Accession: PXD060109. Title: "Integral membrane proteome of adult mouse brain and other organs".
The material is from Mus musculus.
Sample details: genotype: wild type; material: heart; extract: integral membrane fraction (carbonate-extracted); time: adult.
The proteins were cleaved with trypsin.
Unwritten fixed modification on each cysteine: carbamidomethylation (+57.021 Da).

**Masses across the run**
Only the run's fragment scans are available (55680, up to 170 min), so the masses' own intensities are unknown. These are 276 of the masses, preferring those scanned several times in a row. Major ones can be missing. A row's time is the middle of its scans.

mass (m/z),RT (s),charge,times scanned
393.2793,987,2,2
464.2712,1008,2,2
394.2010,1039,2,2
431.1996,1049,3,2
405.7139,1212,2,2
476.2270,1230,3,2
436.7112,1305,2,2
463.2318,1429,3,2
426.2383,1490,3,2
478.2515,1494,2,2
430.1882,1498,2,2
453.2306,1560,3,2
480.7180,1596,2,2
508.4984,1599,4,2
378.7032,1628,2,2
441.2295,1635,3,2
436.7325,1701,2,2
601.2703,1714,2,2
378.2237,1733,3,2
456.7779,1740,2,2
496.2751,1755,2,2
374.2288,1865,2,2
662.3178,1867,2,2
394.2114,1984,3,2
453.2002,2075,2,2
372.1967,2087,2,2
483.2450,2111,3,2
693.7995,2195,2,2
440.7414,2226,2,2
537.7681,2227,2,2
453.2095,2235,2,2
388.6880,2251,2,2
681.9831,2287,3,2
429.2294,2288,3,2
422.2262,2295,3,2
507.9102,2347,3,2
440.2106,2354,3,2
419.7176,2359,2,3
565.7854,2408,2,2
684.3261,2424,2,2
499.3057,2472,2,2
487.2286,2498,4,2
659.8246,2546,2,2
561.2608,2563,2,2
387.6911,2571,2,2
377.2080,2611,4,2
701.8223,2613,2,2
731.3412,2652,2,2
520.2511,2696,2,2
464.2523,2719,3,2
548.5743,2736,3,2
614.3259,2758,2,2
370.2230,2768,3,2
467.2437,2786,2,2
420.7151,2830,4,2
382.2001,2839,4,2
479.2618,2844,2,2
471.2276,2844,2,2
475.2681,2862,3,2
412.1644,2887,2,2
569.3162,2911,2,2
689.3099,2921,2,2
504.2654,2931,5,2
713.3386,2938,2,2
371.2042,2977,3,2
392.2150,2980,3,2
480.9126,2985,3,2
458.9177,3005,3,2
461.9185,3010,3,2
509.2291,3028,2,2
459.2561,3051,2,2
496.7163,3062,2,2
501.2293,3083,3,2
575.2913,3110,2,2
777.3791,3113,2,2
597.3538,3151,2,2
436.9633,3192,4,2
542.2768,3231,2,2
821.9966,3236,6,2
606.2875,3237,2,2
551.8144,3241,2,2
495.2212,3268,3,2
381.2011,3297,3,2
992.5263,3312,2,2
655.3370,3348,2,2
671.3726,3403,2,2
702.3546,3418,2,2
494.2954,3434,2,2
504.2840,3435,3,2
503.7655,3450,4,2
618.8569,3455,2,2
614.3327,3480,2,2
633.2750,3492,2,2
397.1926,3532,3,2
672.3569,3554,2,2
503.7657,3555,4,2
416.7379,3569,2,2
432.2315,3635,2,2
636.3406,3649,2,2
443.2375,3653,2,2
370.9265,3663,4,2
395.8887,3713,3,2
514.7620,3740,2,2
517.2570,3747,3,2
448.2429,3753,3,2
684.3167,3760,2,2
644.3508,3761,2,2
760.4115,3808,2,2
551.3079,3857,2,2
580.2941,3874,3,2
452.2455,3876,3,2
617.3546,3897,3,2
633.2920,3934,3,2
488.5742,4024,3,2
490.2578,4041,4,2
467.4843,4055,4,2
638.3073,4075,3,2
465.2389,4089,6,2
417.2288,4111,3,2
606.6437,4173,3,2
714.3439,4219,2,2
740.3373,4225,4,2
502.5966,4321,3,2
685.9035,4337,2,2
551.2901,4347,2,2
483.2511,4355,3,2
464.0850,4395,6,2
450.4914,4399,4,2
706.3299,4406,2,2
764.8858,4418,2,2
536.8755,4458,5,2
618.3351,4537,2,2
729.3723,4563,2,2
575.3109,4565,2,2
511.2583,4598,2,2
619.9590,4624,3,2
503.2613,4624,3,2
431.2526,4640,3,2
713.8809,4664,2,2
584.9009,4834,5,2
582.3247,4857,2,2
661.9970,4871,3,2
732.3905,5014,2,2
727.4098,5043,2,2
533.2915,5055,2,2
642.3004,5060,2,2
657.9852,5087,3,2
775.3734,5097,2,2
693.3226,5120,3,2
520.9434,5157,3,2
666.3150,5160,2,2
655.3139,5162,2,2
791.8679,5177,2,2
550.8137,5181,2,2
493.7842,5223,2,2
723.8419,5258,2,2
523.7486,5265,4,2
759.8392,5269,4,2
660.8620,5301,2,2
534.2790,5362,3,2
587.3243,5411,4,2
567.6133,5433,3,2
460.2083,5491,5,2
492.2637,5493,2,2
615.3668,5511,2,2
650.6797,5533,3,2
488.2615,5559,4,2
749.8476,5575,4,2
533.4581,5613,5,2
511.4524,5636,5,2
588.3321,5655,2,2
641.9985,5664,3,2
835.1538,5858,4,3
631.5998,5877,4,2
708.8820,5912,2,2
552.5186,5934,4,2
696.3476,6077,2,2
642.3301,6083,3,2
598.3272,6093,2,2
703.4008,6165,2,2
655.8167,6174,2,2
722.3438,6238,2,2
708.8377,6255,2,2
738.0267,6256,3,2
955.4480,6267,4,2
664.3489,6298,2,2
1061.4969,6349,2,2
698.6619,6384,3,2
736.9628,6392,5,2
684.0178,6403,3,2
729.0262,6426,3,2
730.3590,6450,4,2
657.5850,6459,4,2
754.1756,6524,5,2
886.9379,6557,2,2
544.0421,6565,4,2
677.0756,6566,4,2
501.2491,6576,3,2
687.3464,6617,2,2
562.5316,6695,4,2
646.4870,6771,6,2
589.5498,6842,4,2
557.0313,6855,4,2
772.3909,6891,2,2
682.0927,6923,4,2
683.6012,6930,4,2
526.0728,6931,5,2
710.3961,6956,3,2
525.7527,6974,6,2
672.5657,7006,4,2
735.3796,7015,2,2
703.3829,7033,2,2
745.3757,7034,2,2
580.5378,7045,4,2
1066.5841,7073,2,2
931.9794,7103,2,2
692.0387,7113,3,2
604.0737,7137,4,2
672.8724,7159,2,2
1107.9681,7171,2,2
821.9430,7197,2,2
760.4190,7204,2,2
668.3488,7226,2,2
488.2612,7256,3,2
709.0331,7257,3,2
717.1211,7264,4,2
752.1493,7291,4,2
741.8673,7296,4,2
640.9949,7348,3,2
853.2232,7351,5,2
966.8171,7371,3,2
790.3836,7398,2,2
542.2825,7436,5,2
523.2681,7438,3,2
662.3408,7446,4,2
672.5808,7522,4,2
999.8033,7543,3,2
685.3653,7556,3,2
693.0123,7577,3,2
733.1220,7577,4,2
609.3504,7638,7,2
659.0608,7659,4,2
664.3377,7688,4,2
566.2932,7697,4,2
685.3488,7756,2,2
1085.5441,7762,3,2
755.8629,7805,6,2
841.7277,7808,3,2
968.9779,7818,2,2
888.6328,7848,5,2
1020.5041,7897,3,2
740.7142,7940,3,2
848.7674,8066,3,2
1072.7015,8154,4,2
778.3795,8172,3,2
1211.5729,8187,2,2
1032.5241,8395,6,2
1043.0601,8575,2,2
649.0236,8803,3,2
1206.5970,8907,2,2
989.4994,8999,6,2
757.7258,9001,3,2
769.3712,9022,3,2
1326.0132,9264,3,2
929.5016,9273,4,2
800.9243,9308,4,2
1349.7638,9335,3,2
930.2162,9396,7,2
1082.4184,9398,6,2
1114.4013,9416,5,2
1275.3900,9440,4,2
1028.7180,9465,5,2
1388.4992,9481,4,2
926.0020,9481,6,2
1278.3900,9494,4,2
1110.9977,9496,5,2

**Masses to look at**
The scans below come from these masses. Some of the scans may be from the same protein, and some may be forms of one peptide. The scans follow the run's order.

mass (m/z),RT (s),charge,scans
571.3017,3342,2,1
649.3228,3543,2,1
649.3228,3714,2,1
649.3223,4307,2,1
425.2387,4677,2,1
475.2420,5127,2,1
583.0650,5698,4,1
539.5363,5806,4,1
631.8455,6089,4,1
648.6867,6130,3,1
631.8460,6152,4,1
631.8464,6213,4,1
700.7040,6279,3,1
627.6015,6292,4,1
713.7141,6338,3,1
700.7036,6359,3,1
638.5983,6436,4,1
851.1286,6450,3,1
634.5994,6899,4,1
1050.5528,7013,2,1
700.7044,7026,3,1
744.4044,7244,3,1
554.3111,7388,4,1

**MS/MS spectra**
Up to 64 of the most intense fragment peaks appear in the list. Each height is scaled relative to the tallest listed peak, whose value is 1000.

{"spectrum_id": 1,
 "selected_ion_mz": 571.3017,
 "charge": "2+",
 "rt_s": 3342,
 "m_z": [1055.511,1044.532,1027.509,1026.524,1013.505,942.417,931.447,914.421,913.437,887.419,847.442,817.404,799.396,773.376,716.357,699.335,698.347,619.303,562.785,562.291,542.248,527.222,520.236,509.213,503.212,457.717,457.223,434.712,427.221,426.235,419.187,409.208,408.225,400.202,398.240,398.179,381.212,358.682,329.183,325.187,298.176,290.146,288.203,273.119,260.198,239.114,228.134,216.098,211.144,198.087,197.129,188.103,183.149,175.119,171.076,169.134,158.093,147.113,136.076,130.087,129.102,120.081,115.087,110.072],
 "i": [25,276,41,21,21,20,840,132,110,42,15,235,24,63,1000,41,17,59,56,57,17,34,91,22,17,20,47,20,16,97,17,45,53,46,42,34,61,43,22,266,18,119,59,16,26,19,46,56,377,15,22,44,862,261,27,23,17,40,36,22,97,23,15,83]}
Interpretation: PLNTPVTEDR
ID confidence: 90%
Assignments: 175.119 (y1), 290.146 (y2), 419.187 (y3), 520.236 (y4), 619.303 (y5), 716.357 (y6), 358.682 (y6++), 817.404 (y7), 409.208 (y7++), 931.447 (y8), 1044.532 (y9), 211.144 (b2), 325.187 (b3), 426.235 (b4), 158.093 (y1-NH3), 273.119 (y2-NH3), 503.212 (y4-NH3), 698.347 (y6-H2O), 699.335 (y6-NH3), 799.396 (y7-H2O), 400.202 (y7-H2O++), 913.437 (y8-H2O), 914.421 (y8-NH3), 457.223 (y8-H2O++), 457.717 (y8-NH3++), 1026.524 (y9-H2O), 1027.509 (y9-NH3), 408.225 (b4-H2O), 183.149 (a2), 398.240 (a4), 562.291 (p-H2O++), 562.785 (p-NH3++), 169.134 (internal-PV-CO), 188.103 (internal-NT-CO), 197.129 (internal-PV), 198.087 (internal-NT-H2O), 216.098 (internal-NT), 228.134 (internal-LN), 298.176 (internal-TPV), 329.183 (internal-LNT), 427.221 (internal-PVTE), 542.248 (internal-PVTED)

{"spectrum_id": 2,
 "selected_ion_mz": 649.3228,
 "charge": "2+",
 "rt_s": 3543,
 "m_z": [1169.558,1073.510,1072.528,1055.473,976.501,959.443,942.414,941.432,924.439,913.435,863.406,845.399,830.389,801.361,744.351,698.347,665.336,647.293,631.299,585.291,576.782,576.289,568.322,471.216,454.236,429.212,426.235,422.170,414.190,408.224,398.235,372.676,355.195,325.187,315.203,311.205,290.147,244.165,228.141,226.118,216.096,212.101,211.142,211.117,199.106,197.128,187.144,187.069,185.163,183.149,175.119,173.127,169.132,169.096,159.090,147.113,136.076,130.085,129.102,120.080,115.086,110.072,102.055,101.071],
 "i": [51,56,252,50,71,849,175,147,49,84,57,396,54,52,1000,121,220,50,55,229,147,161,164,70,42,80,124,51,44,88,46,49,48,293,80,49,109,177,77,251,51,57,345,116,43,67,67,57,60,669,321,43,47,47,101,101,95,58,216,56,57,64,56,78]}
Interpretation: GAPLNTPVT[Formyl]EDR
ID confidence: 85%
Could also be: none of these (confidence 15%)
Assignments: 175.119 (y1), 290.147 (y2), 647.293 (y5), 744.351 (y6), 372.676 (y6++), 845.399 (y7), 959.443 (y8), 1072.528 (y9), 585.291 (y10++), 226.118 (b3), 941.432 (y8-H2O), 942.414 (y8-NH3), 471.216 (y8-H2O++), 576.289 (y10-H2O++), 576.782 (y10-NH3++), 101.071 (a2), 169.096 (internal-AP), 169.132 (internal-PV-CO), 183.149 (internal-PL-CO), 197.128 (internal-PV), 199.106 (internal-TP), 211.142 (internal-PL), 216.096 (internal-NT), 325.187 (internal-PLN), 426.235 (internal-PLNT), 102.055 (imm E)

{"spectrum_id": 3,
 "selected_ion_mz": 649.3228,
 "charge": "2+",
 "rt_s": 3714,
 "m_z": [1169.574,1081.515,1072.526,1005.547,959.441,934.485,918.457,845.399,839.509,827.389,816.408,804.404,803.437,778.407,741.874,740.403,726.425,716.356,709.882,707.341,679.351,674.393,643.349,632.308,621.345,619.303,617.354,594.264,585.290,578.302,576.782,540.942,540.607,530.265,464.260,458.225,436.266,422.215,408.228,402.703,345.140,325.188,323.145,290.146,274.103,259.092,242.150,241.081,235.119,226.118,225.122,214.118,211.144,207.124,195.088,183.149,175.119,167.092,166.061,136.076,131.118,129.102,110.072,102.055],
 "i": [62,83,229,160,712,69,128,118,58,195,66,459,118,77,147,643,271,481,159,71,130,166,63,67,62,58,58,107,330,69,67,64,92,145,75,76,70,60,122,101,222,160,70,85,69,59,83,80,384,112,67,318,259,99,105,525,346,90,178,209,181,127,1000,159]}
Same precursor as scan 2, but 3 min later. A modification may sit on another residue here, which would move the fragments between the two sites. The peaks in common include scan 2's b3, y1, y2, y7, y8, y9 and y10++.
Interpretation: GAPLNT[Formyl]PVTEDR
ID confidence: 90%
Assignments: 175.119 (y1), 290.146 (y2), 619.303 (y5), 716.356 (y6), 845.399 (y7), 959.441 (y8), 1072.526 (y9), 1169.574 (y10), 585.290 (y10++), 226.118 (b3), 778.407 (b8), 827.389 (y7-H2O), 576.782 (y10-NH3++), 325.188 (internal-PLN), 102.055 (imm E)

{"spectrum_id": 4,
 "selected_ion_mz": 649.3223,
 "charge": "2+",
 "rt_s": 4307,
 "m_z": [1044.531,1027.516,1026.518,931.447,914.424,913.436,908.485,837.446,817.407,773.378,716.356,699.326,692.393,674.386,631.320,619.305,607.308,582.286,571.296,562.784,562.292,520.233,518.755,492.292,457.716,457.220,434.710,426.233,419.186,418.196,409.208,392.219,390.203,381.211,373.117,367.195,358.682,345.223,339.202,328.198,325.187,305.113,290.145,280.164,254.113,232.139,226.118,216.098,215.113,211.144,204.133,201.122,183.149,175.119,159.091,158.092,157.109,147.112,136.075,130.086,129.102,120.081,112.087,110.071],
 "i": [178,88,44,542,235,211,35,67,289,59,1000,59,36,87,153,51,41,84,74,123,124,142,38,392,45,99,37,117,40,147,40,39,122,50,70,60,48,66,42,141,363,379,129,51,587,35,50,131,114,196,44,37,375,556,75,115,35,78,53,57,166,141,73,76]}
Same precursor as scan 3, but 10 min later. A modification may sit on another residue here, which would move the fragments between the two sites. Shared peaks include that scan's y1, y2, y5 and y6.
Interpretation: [Formyl]-GAPLNTPVTEDR
ID confidence: 90%
Assignments: 175.119 (y1), 290.145 (y2), 419.186 (y3), 520.233 (y4), 619.305 (y5), 716.356 (y6), 358.682 (y6++), 817.407 (y7), 409.208 (y7++), 931.447 (y8), 1044.531 (y9), 571.296 (y10++), 254.113 (b3), 367.195 (b4), 582.286 (b6), 157.109 (y1-H2O), 158.092 (y1-NH3), 699.326 (y6-NH3), 913.436 (y8-H2O), 914.424 (y8-NH3), 457.220 (y8-H2O++), 457.716 (y8-NH3++), 1026.518 (y9-H2O), 562.292 (y10-H2O++), 562.784 (y10-NH3++), 226.118 (a3), 339.202 (a4), 183.149 (internal-PL-CO), 201.122 (internal-VT), 211.144 (internal-PL), 216.098 (internal-NT), 325.187 (internal-PLN), 426.233 (internal-PLNT), 112.087 (imm R-NH3)

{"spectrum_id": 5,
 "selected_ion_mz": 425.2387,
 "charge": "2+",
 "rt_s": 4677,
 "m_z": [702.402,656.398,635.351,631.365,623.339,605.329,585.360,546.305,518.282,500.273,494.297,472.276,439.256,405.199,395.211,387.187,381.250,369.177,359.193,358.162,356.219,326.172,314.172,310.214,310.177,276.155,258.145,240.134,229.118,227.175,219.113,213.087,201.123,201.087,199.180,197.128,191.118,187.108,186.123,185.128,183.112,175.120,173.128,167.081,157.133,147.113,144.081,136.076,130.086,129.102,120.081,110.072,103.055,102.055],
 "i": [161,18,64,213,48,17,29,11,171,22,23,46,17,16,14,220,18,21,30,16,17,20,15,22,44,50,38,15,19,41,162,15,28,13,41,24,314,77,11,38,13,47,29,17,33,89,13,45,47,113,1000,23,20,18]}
Interpretation: FAILT[Formyl]EK
ID confidence: 90%
Assignments: 147.113 (y1), 276.155 (y2), 405.199 (y3), 518.282 (y4), 631.365 (y5), 702.402 (y6), 219.113 (b2), 129.102 (y1-H2O), 130.086 (y1-NH3), 258.145 (y2-H2O), 387.187 (y3-H2O), 500.273 (y4-H2O), 191.118 (a2), 157.133 (internal-AI-CO), 185.128 (internal-AI), 199.180 (internal-IL-CO), 227.175 (internal-IL), 356.219 (internal-ILT[Formyl]), 102.055 (imm E), 120.081 (imm F)

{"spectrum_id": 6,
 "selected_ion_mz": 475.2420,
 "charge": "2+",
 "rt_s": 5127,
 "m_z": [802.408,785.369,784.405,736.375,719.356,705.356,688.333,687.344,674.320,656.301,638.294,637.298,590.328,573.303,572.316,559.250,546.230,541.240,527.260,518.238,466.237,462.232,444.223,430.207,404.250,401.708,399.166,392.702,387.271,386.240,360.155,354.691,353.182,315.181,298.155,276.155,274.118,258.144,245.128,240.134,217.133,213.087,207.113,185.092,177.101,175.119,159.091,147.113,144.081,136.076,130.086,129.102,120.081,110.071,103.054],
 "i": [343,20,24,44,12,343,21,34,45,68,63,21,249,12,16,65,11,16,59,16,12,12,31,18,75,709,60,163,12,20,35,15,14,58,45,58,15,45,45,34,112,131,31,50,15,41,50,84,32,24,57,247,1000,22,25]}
Interpretation: FPDWKEK
ID confidence: 99%
Assignments: 147.113 (y1), 276.155 (y2), 404.250 (y3), 590.328 (y4), 705.356 (y5), 353.182 (y5++), 802.408 (y6), 401.708 (y6++), 245.128 (b2), 360.155 (b3), 546.230 (b4), 129.102 (y1-H2O), 130.086 (y1-NH3), 258.144 (y2-H2O), 386.240 (y3-H2O), 572.316 (y4-H2O), 573.303 (y4-NH3), 687.344 (y5-H2O), 688.333 (y5-NH3), 784.405 (y6-H2O), 392.702 (y6-H2O++), 217.133 (a2), 518.238 (a4), 466.237 (p-H2O++), 185.092 (internal-PD-CO), 213.087 (internal-PD), 315.181 (internal-WK), 399.166 (internal-PDW), 430.207 (internal-DWK), 444.223 (internal-WKE), 527.260 (internal-PDWK), 559.250 (internal-DWKE), 656.301 (internal-PDWKE), 120.081 (imm F), 159.091 (imm W)

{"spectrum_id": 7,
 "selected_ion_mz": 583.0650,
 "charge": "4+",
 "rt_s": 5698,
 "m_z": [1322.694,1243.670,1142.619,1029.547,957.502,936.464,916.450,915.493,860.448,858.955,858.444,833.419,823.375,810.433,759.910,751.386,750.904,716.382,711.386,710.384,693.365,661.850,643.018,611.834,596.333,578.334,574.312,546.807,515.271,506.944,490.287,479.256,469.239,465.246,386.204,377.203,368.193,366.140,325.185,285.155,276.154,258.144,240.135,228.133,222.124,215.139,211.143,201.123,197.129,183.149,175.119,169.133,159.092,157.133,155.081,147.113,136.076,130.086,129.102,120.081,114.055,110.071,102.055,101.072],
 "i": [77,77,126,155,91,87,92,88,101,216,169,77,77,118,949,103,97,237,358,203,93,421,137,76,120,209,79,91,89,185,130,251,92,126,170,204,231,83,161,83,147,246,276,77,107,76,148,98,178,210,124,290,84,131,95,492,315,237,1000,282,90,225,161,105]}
Interpretation: EKGAPLNTPVTEDRFAILTEK
ID confidence: 99%
Assignments: 147.113 (y1), 276.154 (y2), 377.203 (y3), 490.287 (y4), 546.807 (y9++), 1322.694 (y11), 661.850 (y11++), 711.386 (y12++), 759.910 (y13++), 506.944 (y13+++), 810.433 (y14++), 258.144 (b2), 386.204 (b4), 596.333 (b6), 710.384 (b7), 129.102 (y1-H2O), 130.086 (y1-NH3), 750.904 (y13-H2O++), 858.444 (y15-H2O++), 915.493 (y16-NH3++), 240.135 (b2-H2O), 368.193 (b4-H2O), 465.246 (b5-H2O), 578.334 (b6-H2O), 102.055 (a1), 169.133 (internal-PV-CO), 183.149 (internal-PL-CO), 197.129 (internal-PV), 201.123 (internal-VT), 211.143 (internal-PL), 215.139 (internal-LT), 228.133 (internal-LN), 325.185 (internal-PLN), 120.081 (imm F)

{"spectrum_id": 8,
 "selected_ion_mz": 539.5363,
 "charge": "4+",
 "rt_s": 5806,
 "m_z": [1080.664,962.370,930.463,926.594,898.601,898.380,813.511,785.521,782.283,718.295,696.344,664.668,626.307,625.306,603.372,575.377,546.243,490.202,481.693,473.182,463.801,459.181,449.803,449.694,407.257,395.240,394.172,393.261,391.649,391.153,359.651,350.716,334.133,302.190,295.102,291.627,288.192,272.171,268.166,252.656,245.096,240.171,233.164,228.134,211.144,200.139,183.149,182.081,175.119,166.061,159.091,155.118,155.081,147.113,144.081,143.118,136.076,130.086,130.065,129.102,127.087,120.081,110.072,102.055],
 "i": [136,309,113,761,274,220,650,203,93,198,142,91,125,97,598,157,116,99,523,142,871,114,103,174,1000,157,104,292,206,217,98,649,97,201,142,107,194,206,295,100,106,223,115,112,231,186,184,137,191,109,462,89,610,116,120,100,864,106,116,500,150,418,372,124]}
Interpretation: HRIPVPILPGLPM[Oxidation]NNHGNY
ID confidence: 85%
Could also be: HRIPVPILPGLP[Oxidation]MNNHGNY (confidence 10%)
Assignments under the best match: 182.081 (y1), 490.202 (y4), 718.295 (y6), 359.651 (y6++), 962.370 (y8), 481.693 (y8++), 407.257 (b3), 252.656 (b4++), 603.372 (b5), 302.190 (b5++), 350.716 (b6++), 813.511 (b7), 926.594 (b8), 463.801 (b8++), 1080.664 (b10), 473.182 (y4-NH3), 898.380 (y8-CH4SO), 449.694 (y8-CH4SO++), 575.377 (a5), 898.601 (a8), 127.087 (internal-PG-CO), 155.081 (internal-PG), 183.149 (internal-IP-CO), 211.144 (internal-IP), 245.096 (internal-PM[Oxidation]), 268.166 (internal-LPG), 110.072 (imm H), 136.076 (imm Y)

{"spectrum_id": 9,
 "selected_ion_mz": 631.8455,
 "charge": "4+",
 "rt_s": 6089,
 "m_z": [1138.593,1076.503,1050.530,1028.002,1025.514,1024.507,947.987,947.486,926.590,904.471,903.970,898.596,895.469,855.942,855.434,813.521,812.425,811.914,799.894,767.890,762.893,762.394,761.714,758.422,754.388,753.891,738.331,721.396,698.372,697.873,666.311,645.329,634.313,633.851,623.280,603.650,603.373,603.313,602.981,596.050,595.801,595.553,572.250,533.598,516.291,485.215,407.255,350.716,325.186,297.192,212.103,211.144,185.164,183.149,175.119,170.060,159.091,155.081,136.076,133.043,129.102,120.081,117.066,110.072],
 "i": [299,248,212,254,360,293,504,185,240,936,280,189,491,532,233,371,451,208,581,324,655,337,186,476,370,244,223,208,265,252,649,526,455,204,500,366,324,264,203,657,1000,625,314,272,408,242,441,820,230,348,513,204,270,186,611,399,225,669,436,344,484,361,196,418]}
Relative to scan 8, this peptide measures about 369.24 Da heavier. The peaks in common include that scan's b3, b5, b6++, b7 and b8. Shifted by that mass, divided by the ion's charge: that scan's y8++ to 666.311 (y11++ here).
Interpretation: HRIPVPILPGLPM[Oxidation]N[Deamidated]NHGNYIVR
ID confidence: 55%
Could also be: HRIPVPILPGLPM[Oxidation]NN[Deamidated]HGNYIVR (confidence 15%); none of these (confidence 30%)
Assignments under the best match: 175.119 (y1), 721.396 (y6), 666.311 (y11++), 799.894 (y14++), 533.598 (y14+++), 407.255 (b3), 603.373 (b5), 350.716 (b6++), 813.521 (b7), 926.590 (b8), 634.313 (y11-CH4SO++), 767.890 (y14-CH4SO++), 904.471 (y16-NH3++), 898.596 (a8), 110.072 (imm H), 136.076 (imm Y)

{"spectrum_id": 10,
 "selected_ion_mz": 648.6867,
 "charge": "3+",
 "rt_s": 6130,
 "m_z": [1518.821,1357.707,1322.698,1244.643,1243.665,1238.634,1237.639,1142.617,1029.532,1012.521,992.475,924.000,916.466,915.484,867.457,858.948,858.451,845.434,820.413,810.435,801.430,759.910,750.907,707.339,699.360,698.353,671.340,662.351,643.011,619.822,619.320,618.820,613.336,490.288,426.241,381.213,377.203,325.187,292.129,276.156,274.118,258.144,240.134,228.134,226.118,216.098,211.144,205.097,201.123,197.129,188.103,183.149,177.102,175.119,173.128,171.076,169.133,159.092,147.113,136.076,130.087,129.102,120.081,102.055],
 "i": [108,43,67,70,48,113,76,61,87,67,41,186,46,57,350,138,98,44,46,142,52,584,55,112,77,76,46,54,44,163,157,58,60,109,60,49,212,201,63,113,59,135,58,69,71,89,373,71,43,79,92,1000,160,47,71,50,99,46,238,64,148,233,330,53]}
Relative to scan 7, the neutral mass is about 385.19 Da lighter. The peaks in common include that scan's y1, y2, y3, y4, y11, y13++ and y14++. Shifted by that mass: that scan's b6 to 211.144 (b2 here), b7 to 325.187 (b3 here).
Interpretation: PLNTPVTEDRFAILTEK
ID confidence: 99%
Assignments: 147.113 (y1), 276.156 (y2), 377.203 (y3), 490.288 (y4), 1322.698 (y11), 1518.821 (y13), 759.910 (y13++), 810.435 (y14++), 867.457 (y15++), 924.000 (y16++), 211.144 (b2), 325.187 (b3), 671.340 (b12++), 129.102 (y1-H2O), 130.087 (y1-NH3), 258.144 (y2-H2O), 750.907 (y13-H2O++), 801.430 (y14-H2O++), 858.451 (y15-H2O++), 858.948 (y15-NH3++), 915.484 (y16-NH3++), 183.149 (a2), 643.011 (p-NH3+++), 169.133 (internal-PV-CO), 173.128 (internal-VT-CO), 188.103 (internal-NT-CO), 197.129 (internal-PV), 201.123 (internal-VT), 216.098 (internal-NT), 228.134 (internal-LN), 102.055 (imm E), 120.081 (imm F)

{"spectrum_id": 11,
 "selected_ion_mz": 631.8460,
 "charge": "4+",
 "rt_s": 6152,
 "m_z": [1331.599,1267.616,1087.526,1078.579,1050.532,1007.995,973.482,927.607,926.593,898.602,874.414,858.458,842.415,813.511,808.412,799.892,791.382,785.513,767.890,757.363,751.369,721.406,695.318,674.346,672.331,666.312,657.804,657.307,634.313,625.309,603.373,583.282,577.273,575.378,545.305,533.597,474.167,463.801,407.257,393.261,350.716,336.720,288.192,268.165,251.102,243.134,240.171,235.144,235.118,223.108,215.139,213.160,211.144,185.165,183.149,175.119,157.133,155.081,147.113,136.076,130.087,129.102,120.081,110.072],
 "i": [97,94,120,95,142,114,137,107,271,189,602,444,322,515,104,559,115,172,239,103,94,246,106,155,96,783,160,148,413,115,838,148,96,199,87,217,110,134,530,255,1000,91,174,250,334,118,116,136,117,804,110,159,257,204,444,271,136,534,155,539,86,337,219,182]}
Relative to scan 8, the neutral mass is about 369.24 Da heavier. The peaks in common include that scan's b5, b6++, b7, b8 and b8++. Shifted by that mass, divided by the ion's charge: scan 8's y6 to 1087.526 (y9 here), y8++ to 666.312 (y11++ here).
Interpretation: HRIPVPILPGLPM[Oxidation]NN[Deamidated]HGNYIVR
ID confidence: 80%
Could also be: HRIPVPILPGLP[Oxidation]MNN[Deamidated]HGNYIVR (confidence 10%); HRIPVPILPGLPM[Oxidation]N[Deamidated]NHGNYIVR (confidence 5%)
Assignments under the best match: 175.119 (y1), 721.406 (y6), 858.458 (y7), 973.482 (y8), 1087.526 (y9), 666.312 (y11++), 751.369 (y13++), 799.892 (y14++), 533.597 (y14+++), 603.373 (b5), 350.716 (b6++), 813.511 (b7), 926.593 (b8), 463.801 (b8++), 1267.616 (y11-CH4SO), 634.313 (y11-CH4SO++), 657.804 (y11-NH3++), 767.890 (y14-CH4SO++), 791.382 (y14-NH3++), 575.378 (a5), 785.513 (a7), 898.602 (a8), 155.081 (internal-PG), 183.149 (internal-IP-CO), 185.165 (internal-IV-CO), 211.144 (internal-IP), 213.160 (internal-IV), 268.165 (internal-LPG), 474.167 (internal-PM[Oxidation]NN[Deamidated]), 110.072 (imm H), 136.076 (imm Y)

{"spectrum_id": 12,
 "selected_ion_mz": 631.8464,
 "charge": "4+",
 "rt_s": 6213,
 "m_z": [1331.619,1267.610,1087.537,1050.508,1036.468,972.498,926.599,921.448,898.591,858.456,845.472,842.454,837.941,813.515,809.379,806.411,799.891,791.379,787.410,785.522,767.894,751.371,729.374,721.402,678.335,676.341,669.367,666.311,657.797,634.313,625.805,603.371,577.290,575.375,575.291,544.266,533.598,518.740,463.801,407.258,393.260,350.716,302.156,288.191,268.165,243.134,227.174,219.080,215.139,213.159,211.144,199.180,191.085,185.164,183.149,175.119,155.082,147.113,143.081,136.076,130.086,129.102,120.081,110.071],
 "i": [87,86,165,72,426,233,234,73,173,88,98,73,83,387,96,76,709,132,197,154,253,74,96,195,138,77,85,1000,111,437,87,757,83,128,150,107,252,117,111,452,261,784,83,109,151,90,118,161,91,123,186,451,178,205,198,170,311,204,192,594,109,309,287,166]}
Against scan 8, this peptide measures about 369.24 Da heavier. Recurring here: that scan's b3, b5, b6++, b7, b8 and b8++. Shifted by that mass, divided by the ion's charge: that scan's y6 to 1087.537 (y9 here), y6++ to 544.266 (y9++ here), y8 to 1331.619 (y11 here), y8++ to 666.311 (y11++ here).
Interpretation: HRIPVPILPGLPM[Oxidation]N[Deamidated]NHGNYIVR
ID confidence: 75%
Could also be: HRIPVPILPGLP[Oxidation]MN[Deamidated]NHGNYIVR (confidence 15%); HRIPVPILPGLPM[Oxidation]NN[Deamidated]HGNYIVR (confidence 5%)
Assignments under the best match: 175.119 (y1), 721.402 (y6), 858.456 (y7), 972.498 (y8), 1087.537 (y9), 544.266 (y9++), 1331.619 (y11), 666.311 (y11++), 751.371 (y13++), 799.891 (y14++), 533.598 (y14+++), 407.258 (b3), 603.371 (b5), 350.716 (b6++), 813.515 (b7), 926.599 (b8), 463.801 (b8++), 634.313 (y11-CH4SO++), 657.797 (y11-NH3++), 767.894 (y14-CH4SO++), 791.379 (y14-NH3++), 575.375 (a5), 155.082 (internal-PG), 183.149 (internal-IP-CO), 185.164 (internal-IV-CO), 199.180 (internal-IL-CO), 211.144 (internal-IP), 213.159 (internal-IV), 227.174 (internal-IL), 268.165 (internal-LPG), 110.071 (imm H), 136.076 (imm Y)

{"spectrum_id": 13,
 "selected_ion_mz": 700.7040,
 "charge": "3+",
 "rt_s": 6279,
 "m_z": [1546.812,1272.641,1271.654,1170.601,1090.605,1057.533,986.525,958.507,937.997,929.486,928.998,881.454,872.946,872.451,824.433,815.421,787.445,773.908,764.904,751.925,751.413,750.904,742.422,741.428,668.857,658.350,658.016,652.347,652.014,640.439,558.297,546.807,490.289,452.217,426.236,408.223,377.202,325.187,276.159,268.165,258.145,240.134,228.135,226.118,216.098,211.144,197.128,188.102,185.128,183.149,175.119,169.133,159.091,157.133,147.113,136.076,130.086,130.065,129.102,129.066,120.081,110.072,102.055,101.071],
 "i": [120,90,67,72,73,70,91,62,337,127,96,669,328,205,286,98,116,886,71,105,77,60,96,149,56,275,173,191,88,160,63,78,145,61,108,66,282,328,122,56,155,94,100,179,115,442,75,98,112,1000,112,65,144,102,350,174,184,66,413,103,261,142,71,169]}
Relative to scan 2, the neutral mass is about 802.46 Da heavier. Recurring here: that scan's b3. Moved by the same mass, divided by the ion's charge: that scan's y6 to 1546.812 (y13 here), y6++ to 773.908 (y13++ here), y10++ to 986.525 (y17++ here).
Interpretation: GAPLNTPVT[Formyl]EDRFAILTEK
ID confidence: 80%
Could also be: none of these (confidence 20%)
Assignments: 147.113 (y1), 276.159 (y2), 377.202 (y3), 490.289 (y4), 546.807 (y9++), 1546.812 (y13), 773.908 (y13++), 824.433 (y14++), 881.454 (y15++), 937.997 (y16++), 986.525 (y17++), 658.016 (y17+++), 129.066 (b2), 226.118 (b3), 129.102 (y1-H2O), 130.086 (y1-NH3), 258.145 (y2-H2O), 764.904 (y13-H2O++), 815.421 (y14-H2O++), 872.451 (y15-H2O++), 872.946 (y15-NH3++), 928.998 (y16-H2O++), 929.486 (y16-NH3++), 101.071 (a2), 157.133 (internal-AI-CO), 169.133 (internal-PV-CO), 183.149 (internal-PL-CO), 185.128 (internal-AI), 188.102 (internal-NT-CO), 197.128 (internal-PV), 211.144 (internal-PL), 216.098 (internal-NT), 228.135 (internal-LN), 325.187 (internal-PLN), 426.236 (internal-PLNT), 102.055 (imm E), 120.081 (imm F), 658.350 (y17+++ isotope)

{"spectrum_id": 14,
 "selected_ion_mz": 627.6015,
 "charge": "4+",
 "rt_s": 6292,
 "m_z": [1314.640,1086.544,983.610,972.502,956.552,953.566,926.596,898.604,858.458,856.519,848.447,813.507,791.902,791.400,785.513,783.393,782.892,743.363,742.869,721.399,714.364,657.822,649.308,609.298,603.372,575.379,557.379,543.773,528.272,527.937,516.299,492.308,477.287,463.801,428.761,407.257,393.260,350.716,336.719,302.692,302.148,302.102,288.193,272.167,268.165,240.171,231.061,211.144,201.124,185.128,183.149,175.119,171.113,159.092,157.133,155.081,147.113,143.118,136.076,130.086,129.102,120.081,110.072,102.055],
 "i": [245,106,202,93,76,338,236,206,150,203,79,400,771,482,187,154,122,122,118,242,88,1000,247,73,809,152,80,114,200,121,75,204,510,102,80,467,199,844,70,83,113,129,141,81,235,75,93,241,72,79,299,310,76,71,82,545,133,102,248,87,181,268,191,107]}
Against scan 8, this peptide measures about 352.26 Da heavier. Recurring here: that scan's b5, b6++, b7, b8 and b8++. Moved by the same mass, divided by the ion's charge: scan 8's y8 to 1314.640 (y11 here), y8++ to 657.822 (y11++ here).
Interpretation: HRIPVPILPGLPMNNHGNYIVR
ID confidence: 99%
Assignments: 175.119 (y1), 721.399 (y6), 858.458 (y7), 972.502 (y8), 1086.544 (y9), 543.773 (y9++), 609.298 (y10++), 1314.640 (y11), 657.822 (y11++), 714.364 (y12++), 742.869 (y13++), 791.400 (y14++), 527.937 (y14+++), 603.372 (b5), 350.716 (b6++), 813.507 (b7), 926.596 (b8), 463.801 (b8++), 649.308 (y11-NH3++), 782.892 (y14-NH3++), 575.379 (a5), 785.513 (a7), 898.604 (a8), 143.118 (internal-GL-CO), 155.081 (internal-PG), 171.113 (internal-GL), 183.149 (internal-IP-CO), 211.144 (internal-IP), 268.165 (internal-LPG), 110.072 (imm H), 136.076 (imm Y), 528.272 (y14+++ isotope), 783.393 (y14-NH3++ isotope), 791.902 (y14++ isotope)

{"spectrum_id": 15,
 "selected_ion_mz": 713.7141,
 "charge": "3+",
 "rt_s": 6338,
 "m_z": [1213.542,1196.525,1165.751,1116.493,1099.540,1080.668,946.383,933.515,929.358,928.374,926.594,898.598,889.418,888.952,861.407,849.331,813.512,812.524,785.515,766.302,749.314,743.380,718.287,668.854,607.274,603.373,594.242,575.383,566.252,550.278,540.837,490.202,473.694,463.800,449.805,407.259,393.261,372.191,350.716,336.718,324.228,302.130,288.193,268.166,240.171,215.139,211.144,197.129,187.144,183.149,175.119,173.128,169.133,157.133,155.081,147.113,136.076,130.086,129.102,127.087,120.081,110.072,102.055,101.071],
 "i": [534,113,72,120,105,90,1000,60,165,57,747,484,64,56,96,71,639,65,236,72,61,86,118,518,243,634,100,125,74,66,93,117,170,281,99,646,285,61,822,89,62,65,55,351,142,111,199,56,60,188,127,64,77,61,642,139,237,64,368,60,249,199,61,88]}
Relative to scan 8, the neutral mass is about 16.00 Da lighter. Shared peaks include that scan's b5, b6++, b7, b8, b8++, b10, y4 and y6. Shifted by that mass, divided by the ion's charge: that scan's y8 to 946.383, y8++ to 473.694.
Interpretation: HRIPVPILPGLPMNNHGNY
ID confidence: 99%
Assignments: 490.202 (y4), 718.287 (y6), 849.331 (y7), 946.383 (y8), 473.694 (y8++), 1116.493 (y10), 1213.542 (y11), 607.274 (y11++), 603.373 (b5), 350.716 (b6++), 813.512 (b7), 926.594 (b8), 463.800 (b8++), 1080.668 (b10), 540.837 (b10++), 929.358 (y8-NH3), 1196.525 (y11-NH3), 785.515 (a7), 898.598 (a8), 127.087 (internal-PG-CO), 155.081 (internal-PG), 169.133 (internal-PV-CO), 183.149 (internal-IP-CO), 197.129 (internal-PV), 211.144 (internal-IP), 268.166 (internal-LPG), 324.228 (internal-PIL), 594.242 (internal-PMNNH), 110.072 (imm H), 136.076 (imm Y)

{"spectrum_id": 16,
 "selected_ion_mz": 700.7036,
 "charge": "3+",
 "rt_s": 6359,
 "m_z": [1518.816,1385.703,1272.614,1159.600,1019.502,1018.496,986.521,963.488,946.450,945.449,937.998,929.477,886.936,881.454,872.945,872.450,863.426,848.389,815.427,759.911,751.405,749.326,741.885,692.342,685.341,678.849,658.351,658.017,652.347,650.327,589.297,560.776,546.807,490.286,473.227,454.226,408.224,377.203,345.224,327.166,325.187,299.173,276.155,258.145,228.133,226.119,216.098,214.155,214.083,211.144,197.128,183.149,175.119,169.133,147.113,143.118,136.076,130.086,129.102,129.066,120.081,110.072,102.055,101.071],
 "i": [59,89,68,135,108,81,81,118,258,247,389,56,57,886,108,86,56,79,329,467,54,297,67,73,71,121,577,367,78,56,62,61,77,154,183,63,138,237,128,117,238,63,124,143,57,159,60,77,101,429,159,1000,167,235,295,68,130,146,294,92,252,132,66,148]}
Compared with scan 3, the neutral mass is about 802.46 Da heavier. Recurring here: scan 3's b3. Moved by the same mass, divided by the ion's charge: scan 3's y6 to 1518.816 (y13 here), y10++ to 986.521 (y17++ here).
Interpretation: GAPLNT[Formyl]PVTEDRFAILTEK
ID confidence: 90%
Assignments: 147.113 (y1), 276.155 (y2), 377.203 (y3), 490.286 (y4), 546.807 (y9++), 1518.816 (y13), 759.911 (y13++), 881.454 (y15++), 937.998 (y16++), 986.521 (y17++), 658.017 (y17+++), 129.066 (b2), 226.119 (b3), 129.102 (y1-H2O), 130.086 (y1-NH3), 258.145 (y2-H2O), 751.405 (y13-NH3++), 815.427 (y14-H2O++), 872.450 (y15-H2O++), 872.945 (y15-NH3++), 929.477 (y16-NH3++), 101.071 (a2), 325.187 (internal-PLN), 454.226 (internal-PLNT[Formyl]), 102.055 (imm E), 120.081 (imm F), 658.351 (y17+++ isotope)

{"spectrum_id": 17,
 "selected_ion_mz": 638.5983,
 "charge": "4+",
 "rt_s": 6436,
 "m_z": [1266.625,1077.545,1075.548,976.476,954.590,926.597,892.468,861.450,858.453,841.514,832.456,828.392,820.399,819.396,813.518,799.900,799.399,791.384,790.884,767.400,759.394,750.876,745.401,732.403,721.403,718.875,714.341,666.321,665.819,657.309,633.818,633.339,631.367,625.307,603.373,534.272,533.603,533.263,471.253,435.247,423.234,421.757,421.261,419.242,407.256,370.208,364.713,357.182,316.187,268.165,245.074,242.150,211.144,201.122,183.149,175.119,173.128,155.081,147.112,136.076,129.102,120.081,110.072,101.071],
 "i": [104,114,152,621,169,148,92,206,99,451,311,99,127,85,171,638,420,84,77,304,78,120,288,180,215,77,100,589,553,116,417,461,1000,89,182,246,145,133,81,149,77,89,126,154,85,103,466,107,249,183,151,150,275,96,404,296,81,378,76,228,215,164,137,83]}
Interpretation: [Formyl]-HRIPVPILPGLPM[Oxidation]NNHGNYIVR
ID confidence: 35%
Could also be: none of these (confidence 65%)
Assignments: 175.119 (y1), 721.403 (y6), 858.453 (y7), 665.819 (y11++), 750.876 (y13++), 799.399 (y14++), 533.263 (y14+++), 435.247 (b3), 631.367 (b5), 316.187 (b5++), 364.713 (b6++), 841.514 (b7), 421.261 (b7++), 954.590 (b8), 633.818 (y11-CH4SO++), 657.309 (y11-NH3++), 718.875 (y13-CH4SO++), 767.400 (y14-CH4SO++), 790.884 (y14-NH3++), 407.256 (a3), 603.373 (a5), 926.597 (a8), 268.165 (internal-LPG), 110.072 (imm H), 136.076 (imm Y), 533.603 (y14+++ isotope), 666.321 (y11++ isotope), 791.384 (y14-NH3++ isotope), 799.900 (y14++ isotope)

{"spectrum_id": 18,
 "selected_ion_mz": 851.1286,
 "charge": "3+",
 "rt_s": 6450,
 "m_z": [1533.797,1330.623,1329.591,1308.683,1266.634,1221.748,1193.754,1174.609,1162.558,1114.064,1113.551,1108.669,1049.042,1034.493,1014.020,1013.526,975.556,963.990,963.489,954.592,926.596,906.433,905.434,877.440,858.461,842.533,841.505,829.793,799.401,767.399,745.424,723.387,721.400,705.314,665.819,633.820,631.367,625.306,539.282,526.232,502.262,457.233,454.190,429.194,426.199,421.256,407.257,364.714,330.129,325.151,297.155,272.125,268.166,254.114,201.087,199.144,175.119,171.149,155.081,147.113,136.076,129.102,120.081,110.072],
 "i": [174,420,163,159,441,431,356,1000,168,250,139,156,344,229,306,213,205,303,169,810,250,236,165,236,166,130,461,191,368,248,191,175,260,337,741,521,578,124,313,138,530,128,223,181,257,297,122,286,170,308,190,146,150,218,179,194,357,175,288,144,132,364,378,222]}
Interpretation: no peptide assigned

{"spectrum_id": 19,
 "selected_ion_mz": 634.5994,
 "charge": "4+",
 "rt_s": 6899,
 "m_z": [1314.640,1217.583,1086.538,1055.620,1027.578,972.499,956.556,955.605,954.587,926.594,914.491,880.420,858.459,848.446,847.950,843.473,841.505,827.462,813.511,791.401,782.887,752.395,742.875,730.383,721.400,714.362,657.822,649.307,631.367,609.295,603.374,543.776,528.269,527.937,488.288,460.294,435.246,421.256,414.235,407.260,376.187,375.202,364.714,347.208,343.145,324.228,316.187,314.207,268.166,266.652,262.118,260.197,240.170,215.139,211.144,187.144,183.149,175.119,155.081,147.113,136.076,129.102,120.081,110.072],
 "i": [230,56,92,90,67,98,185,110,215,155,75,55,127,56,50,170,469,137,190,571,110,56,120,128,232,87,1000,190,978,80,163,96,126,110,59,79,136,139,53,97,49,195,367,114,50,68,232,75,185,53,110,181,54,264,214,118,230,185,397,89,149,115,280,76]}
Relative to scan 14, the neutral mass is about 27.99 Da heavier. The peaks in common include that scan's y9++, y10++, y11, y11++, y12++, y13++, y14++ and y14+++. Moved by the same mass, divided by the ion's charge: that scan's b5 to 631.367, b6++ to 364.714, b7 to 841.505, b8 to 954.587.
Interpretation: [Formyl]-HRIPVPILPGLPMNNHGNYIVR
ID confidence: 85%
Could also be: none of these (confidence 15%)
Assignments: 175.119 (y1), 721.400 (y6), 858.459 (y7), 972.499 (y8), 1086.538 (y9), 543.776 (y9++), 1217.583 (y10), 609.295 (y10++), 1314.640 (y11), 657.822 (y11++), 714.362 (y12++), 742.875 (y13++), 791.401 (y14++), 527.937 (y14+++), 847.950 (y15++), 435.246 (b3), 266.652 (b4++), 631.367 (b5), 316.187 (b5++), 364.714 (b6++), 841.505 (b7), 421.256 (b7++), 954.587 (b8), 649.307 (y11-NH3++), 782.887 (y14-NH3++), 603.374 (a5), 813.511 (a7), 926.594 (a8), 155.081 (internal-PG), 183.149 (internal-IP-CO), 211.144 (internal-IP), 268.166 (internal-LPG), 324.228 (internal-PIL), 343.145 (internal-PMN), 110.072 (imm H), 136.076 (imm Y), 528.269 (y14+++ isotope), 848.446 (y15++ isotope)

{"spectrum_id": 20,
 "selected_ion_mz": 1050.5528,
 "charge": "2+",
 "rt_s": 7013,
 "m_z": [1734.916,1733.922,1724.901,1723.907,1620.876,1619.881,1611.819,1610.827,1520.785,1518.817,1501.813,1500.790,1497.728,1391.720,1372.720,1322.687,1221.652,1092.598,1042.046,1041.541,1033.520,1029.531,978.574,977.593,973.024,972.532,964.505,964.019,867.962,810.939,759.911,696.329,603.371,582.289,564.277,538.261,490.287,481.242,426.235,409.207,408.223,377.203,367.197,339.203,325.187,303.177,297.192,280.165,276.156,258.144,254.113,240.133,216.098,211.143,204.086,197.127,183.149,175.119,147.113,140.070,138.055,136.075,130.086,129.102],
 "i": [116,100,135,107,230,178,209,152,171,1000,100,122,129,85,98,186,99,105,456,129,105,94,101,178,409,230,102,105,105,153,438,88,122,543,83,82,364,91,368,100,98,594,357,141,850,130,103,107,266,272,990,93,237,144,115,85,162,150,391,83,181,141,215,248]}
Same neutral mass as scan 16, in a different charge state, but 11 min later. A modification may sit on another residue here, which would move the fragments between the two sites. The peaks in common include scan 16's y1, y2, y3, y4, y13 and y13++.
Interpretation: [Formyl]-GAPLNTPVTEDRFAILTEK
ID confidence: 90%
Assignments: 147.113 (y1), 276.156 (y2), 377.203 (y3), 490.287 (y4), 603.371 (y5), 977.593 (y8), 1092.598 (y9), 1221.652 (y10), 1322.687 (y11), 1518.817 (y13), 759.911 (y13++), 1619.881 (y14), 1733.922 (y15), 972.532 (y17++), 254.113 (b3), 367.197 (b4), 481.242 (b5), 582.289 (b6), 1497.728 (b14), 1610.827 (b15), 1723.907 (b16), 129.102 (y1-H2O), 130.086 (y1-NH3), 258.144 (y2-H2O), 1500.790 (y13-H2O), 1501.813 (y13-NH3), 964.019 (y17-NH3++), 564.277 (b6-H2O), 339.203 (a4), 1041.541 (p-H2O++), 1042.046 (p-NH3++), 183.149 (internal-PL-CO), 197.127 (internal-PV), 211.143 (internal-PL), 216.098 (internal-NT), 325.187 (internal-PLN), 426.235 (internal-PLNT), 1611.819 (b15 isotope), 1620.876 (y14 isotope), 1724.901 (b16 isotope), 1734.916 (y15 isotope)

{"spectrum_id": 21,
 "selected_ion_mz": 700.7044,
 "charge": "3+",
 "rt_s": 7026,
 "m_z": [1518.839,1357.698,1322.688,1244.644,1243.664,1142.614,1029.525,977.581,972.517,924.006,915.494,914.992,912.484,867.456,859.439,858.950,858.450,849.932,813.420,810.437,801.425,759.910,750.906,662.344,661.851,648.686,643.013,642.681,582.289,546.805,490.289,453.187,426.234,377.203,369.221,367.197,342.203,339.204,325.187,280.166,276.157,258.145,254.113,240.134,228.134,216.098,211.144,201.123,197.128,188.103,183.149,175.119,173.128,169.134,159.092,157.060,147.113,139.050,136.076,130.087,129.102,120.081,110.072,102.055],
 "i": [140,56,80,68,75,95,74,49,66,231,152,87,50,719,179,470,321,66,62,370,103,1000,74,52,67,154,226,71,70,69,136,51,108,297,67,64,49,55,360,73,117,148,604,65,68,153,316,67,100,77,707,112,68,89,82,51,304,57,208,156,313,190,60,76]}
The same neutral mass as scan 20, at another charge and at about the same time. Recurring here: scan 20's y1, y2, y3, y4, y8, y11, y13++ and y17++.
Interpretation: [Formyl]-GAPLNTPVTEDRFAILTEK
ID confidence: 85%
Could also be: none of these (confidence 15%)
Assignments: 147.113 (y1), 276.157 (y2), 377.203 (y3), 490.289 (y4), 977.581 (y8), 546.805 (y9++), 1322.688 (y11), 661.851 (y11++), 759.910 (y13++), 810.437 (y14++), 867.456 (y15++), 924.006 (y16++), 972.517 (y17++), 648.686 (y17+++), 157.060 (b2), 254.113 (b3), 367.197 (b4), 582.289 (b6), 129.102 (y1-H2O), 130.087 (y1-NH3), 258.145 (y2-H2O), 750.906 (y13-H2O++), 801.425 (y14-H2O++), 858.450 (y15-H2O++), 858.950 (y15-NH3++), 914.992 (y16-H2O++), 915.494 (y16-NH3++), 139.050 (b2-H2O), 339.204 (a4), 169.134 (internal-PV-CO), 173.128 (internal-VT-CO), 183.149 (internal-PL-CO), 188.103 (internal-NT-CO), 197.128 (internal-PV), 201.123 (internal-VT), 211.144 (internal-PL), 216.098 (internal-NT), 228.134 (internal-LN), 325.187 (internal-PLN), 426.234 (internal-PLNT), 102.055 (imm E), 120.081 (imm F)

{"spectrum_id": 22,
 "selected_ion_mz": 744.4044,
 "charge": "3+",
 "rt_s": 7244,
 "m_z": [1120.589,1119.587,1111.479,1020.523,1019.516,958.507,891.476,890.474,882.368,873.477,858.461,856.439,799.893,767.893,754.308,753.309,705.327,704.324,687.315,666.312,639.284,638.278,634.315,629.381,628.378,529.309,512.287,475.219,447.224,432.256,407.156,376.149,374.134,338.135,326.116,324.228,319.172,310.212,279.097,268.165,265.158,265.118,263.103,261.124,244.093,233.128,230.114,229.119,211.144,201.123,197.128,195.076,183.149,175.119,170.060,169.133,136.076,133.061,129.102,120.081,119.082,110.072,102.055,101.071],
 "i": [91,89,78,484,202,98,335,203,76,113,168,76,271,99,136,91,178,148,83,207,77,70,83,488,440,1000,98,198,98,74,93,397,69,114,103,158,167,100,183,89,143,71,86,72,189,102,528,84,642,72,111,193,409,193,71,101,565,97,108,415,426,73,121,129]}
Interpretation: IPVPILPGLPM[Oxidation]NN[Deamidated]HGNYIVR
ID confidence: 40%
Could also be: IPVPILPGLPM[Oxidation]N[Deamidated]NHGNYIVR (confidence 35%); none of these (confidence 25%)
Assignments under the best match: 175.119 (y1), 858.461 (y7), 666.312 (y11++), 799.893 (y14++), 856.439 (y15++), 211.144 (b2), 310.212 (b3), 634.315 (y11-CH4SO++), 767.893 (y14-CH4SO++), 183.149 (a2), 268.165 (internal-LPG), 324.228 (internal-PIL), 110.072 (imm H), 136.076 (imm Y)

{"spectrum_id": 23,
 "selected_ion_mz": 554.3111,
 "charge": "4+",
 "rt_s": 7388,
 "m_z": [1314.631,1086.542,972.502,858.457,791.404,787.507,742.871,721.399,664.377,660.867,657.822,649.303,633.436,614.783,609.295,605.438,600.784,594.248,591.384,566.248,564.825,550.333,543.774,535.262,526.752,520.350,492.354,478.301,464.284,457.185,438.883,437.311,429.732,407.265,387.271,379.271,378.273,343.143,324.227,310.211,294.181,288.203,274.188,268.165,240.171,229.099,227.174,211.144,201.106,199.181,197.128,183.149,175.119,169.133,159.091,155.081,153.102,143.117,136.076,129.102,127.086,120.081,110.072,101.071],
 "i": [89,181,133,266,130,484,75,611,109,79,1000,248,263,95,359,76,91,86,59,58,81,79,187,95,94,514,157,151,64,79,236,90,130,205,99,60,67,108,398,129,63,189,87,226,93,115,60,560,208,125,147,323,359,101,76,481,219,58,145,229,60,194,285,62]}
Relative to scan 14, the neutral mass is about 293.16 Da lighter. Shared peaks include that scan's y8, y9, y9++, y10++, y11, y11++, y13++ and y14++. Moved by the same mass: scan 14's b5 to 310.211 (b3 here), b7 to 520.350 (b5 here), b8 to 633.436 (b6 here).
Interpretation: IPVPILPGLPMNNHGNYIVR
ID confidence: 98%
Assignments: 175.119 (y1), 274.188 (y2), 387.271 (y3), 550.333 (y4), 664.377 (y5), 721.399 (y6), 858.457 (y7), 429.732 (y7++), 972.502 (y8), 1086.542 (y9), 543.774 (y9++), 609.295 (y10++), 1314.631 (y11), 657.822 (y11++), 438.883 (y11+++), 742.871 (y13++), 791.404 (y14++), 211.144 (b2), 310.211 (b3), 407.265 (b4), 520.350 (b5), 633.436 (b6), 787.507 (b8), 535.262 (y9-NH3++), 600.784 (y10-NH3++), 649.303 (y11-NH3++), 183.149 (a2), 379.271 (a4), 492.354 (a5), 605.438 (a6), 127.086 (internal-PG-CO), 155.081 (internal-PG), 169.133 (internal-PV-CO), 197.128 (internal-PV), 199.181 (internal-IL-CO), 201.106 (internal-PM-CO), 227.174 (internal-IL), 229.099 (internal-PM), 268.165 (internal-LPG), 294.181 (internal-PVP), 324.227 (internal-PIL), 343.143 (internal-PMN), 457.185 (internal-PMNN), 478.301 (internal-PILPG), 591.384 (internal-PILPGL), 594.248 (internal-PMNNH), 110.072 (imm H), 136.076 (imm Y)

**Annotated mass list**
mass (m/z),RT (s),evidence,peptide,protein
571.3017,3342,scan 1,PLNTPVTEDR,Etfdh
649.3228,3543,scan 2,GAPLNTPVT[Formyl]EDR,Etfdh
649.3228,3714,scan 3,GAPLNT[Formyl]PVTEDR,Etfdh
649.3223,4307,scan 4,[Formyl]-GAPLNTPVTEDR,Etfdh
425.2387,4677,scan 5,FAILT[Formyl]EK,Etfdh
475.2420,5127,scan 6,FPDWKEK,Etfdh
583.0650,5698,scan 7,EKGAPLNTPVTEDRFAILTEK,Etfdh
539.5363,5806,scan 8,HRIPVPILPGLPM[Oxidation]NNHGNY (site uncertain),Etfdh
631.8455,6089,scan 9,HRIPVPILPGLPM[Oxidation]N[Deamidated]NHGNYIVR (uncertain),"Etfdh, if the peptide is right"
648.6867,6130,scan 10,PLNTPVTEDRFAILTEK,Etfdh
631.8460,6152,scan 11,HRIPVPILPGLPM[Oxidation]NN[Deamidated]HGNYIVR (site uncertain),Etfdh
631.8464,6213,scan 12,HRIPVPILPGLPM[Oxidation]N[Deamidated]NHGNYIVR (site uncertain),Etfdh
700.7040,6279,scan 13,GAPLNTPVT[Formyl]EDRFAILTEK (uncertain),"Etfdh, if the peptide is right"
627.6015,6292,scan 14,HRIPVPILPGLPMNNHGNYIVR,Etfdh
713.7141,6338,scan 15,HRIPVPILPGLPMNNHGNY,Etfdh
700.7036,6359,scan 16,GAPLNT[Formyl]PVTEDRFAILTEK,Etfdh
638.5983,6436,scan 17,[Formyl]-HRIPVPILPGLPM[Oxidation]NNHGNYIVR (only a guess),"Etfdh, if the peptide is right"
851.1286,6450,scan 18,unknown,-
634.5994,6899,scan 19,[Formyl]-HRIPVPILPGLPMNNHGNYIVR,Etfdh
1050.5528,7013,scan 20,[Formyl]-GAPLNTPVTEDRFAILTEK,Etfdh
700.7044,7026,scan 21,[Formyl]-GAPLNTPVTEDRFAILTEK,Etfdh
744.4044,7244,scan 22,IPVPILPGLPM[Oxidation]NN[Deamidated]HGNYIVR (only a guess),"Etfdh, if the peptide is right"
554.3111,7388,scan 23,IPVPILPGLPMNNHGNYIVR,Etfdh

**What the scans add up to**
- Scans 1, 2, 3, 4, 5, 6, 7, 8, 10, 11, 12, 14, 15, 16, 19, 20, 21 and 23: 10 peptides of Electron transfer flavoprotein-ubiquinone oxidoreductase, mitochondrial (Etfdh, Q921G7). These scans cover residues 127-174 of its 616 residues. Scans 9, 13, 17 and 22 may belong here too.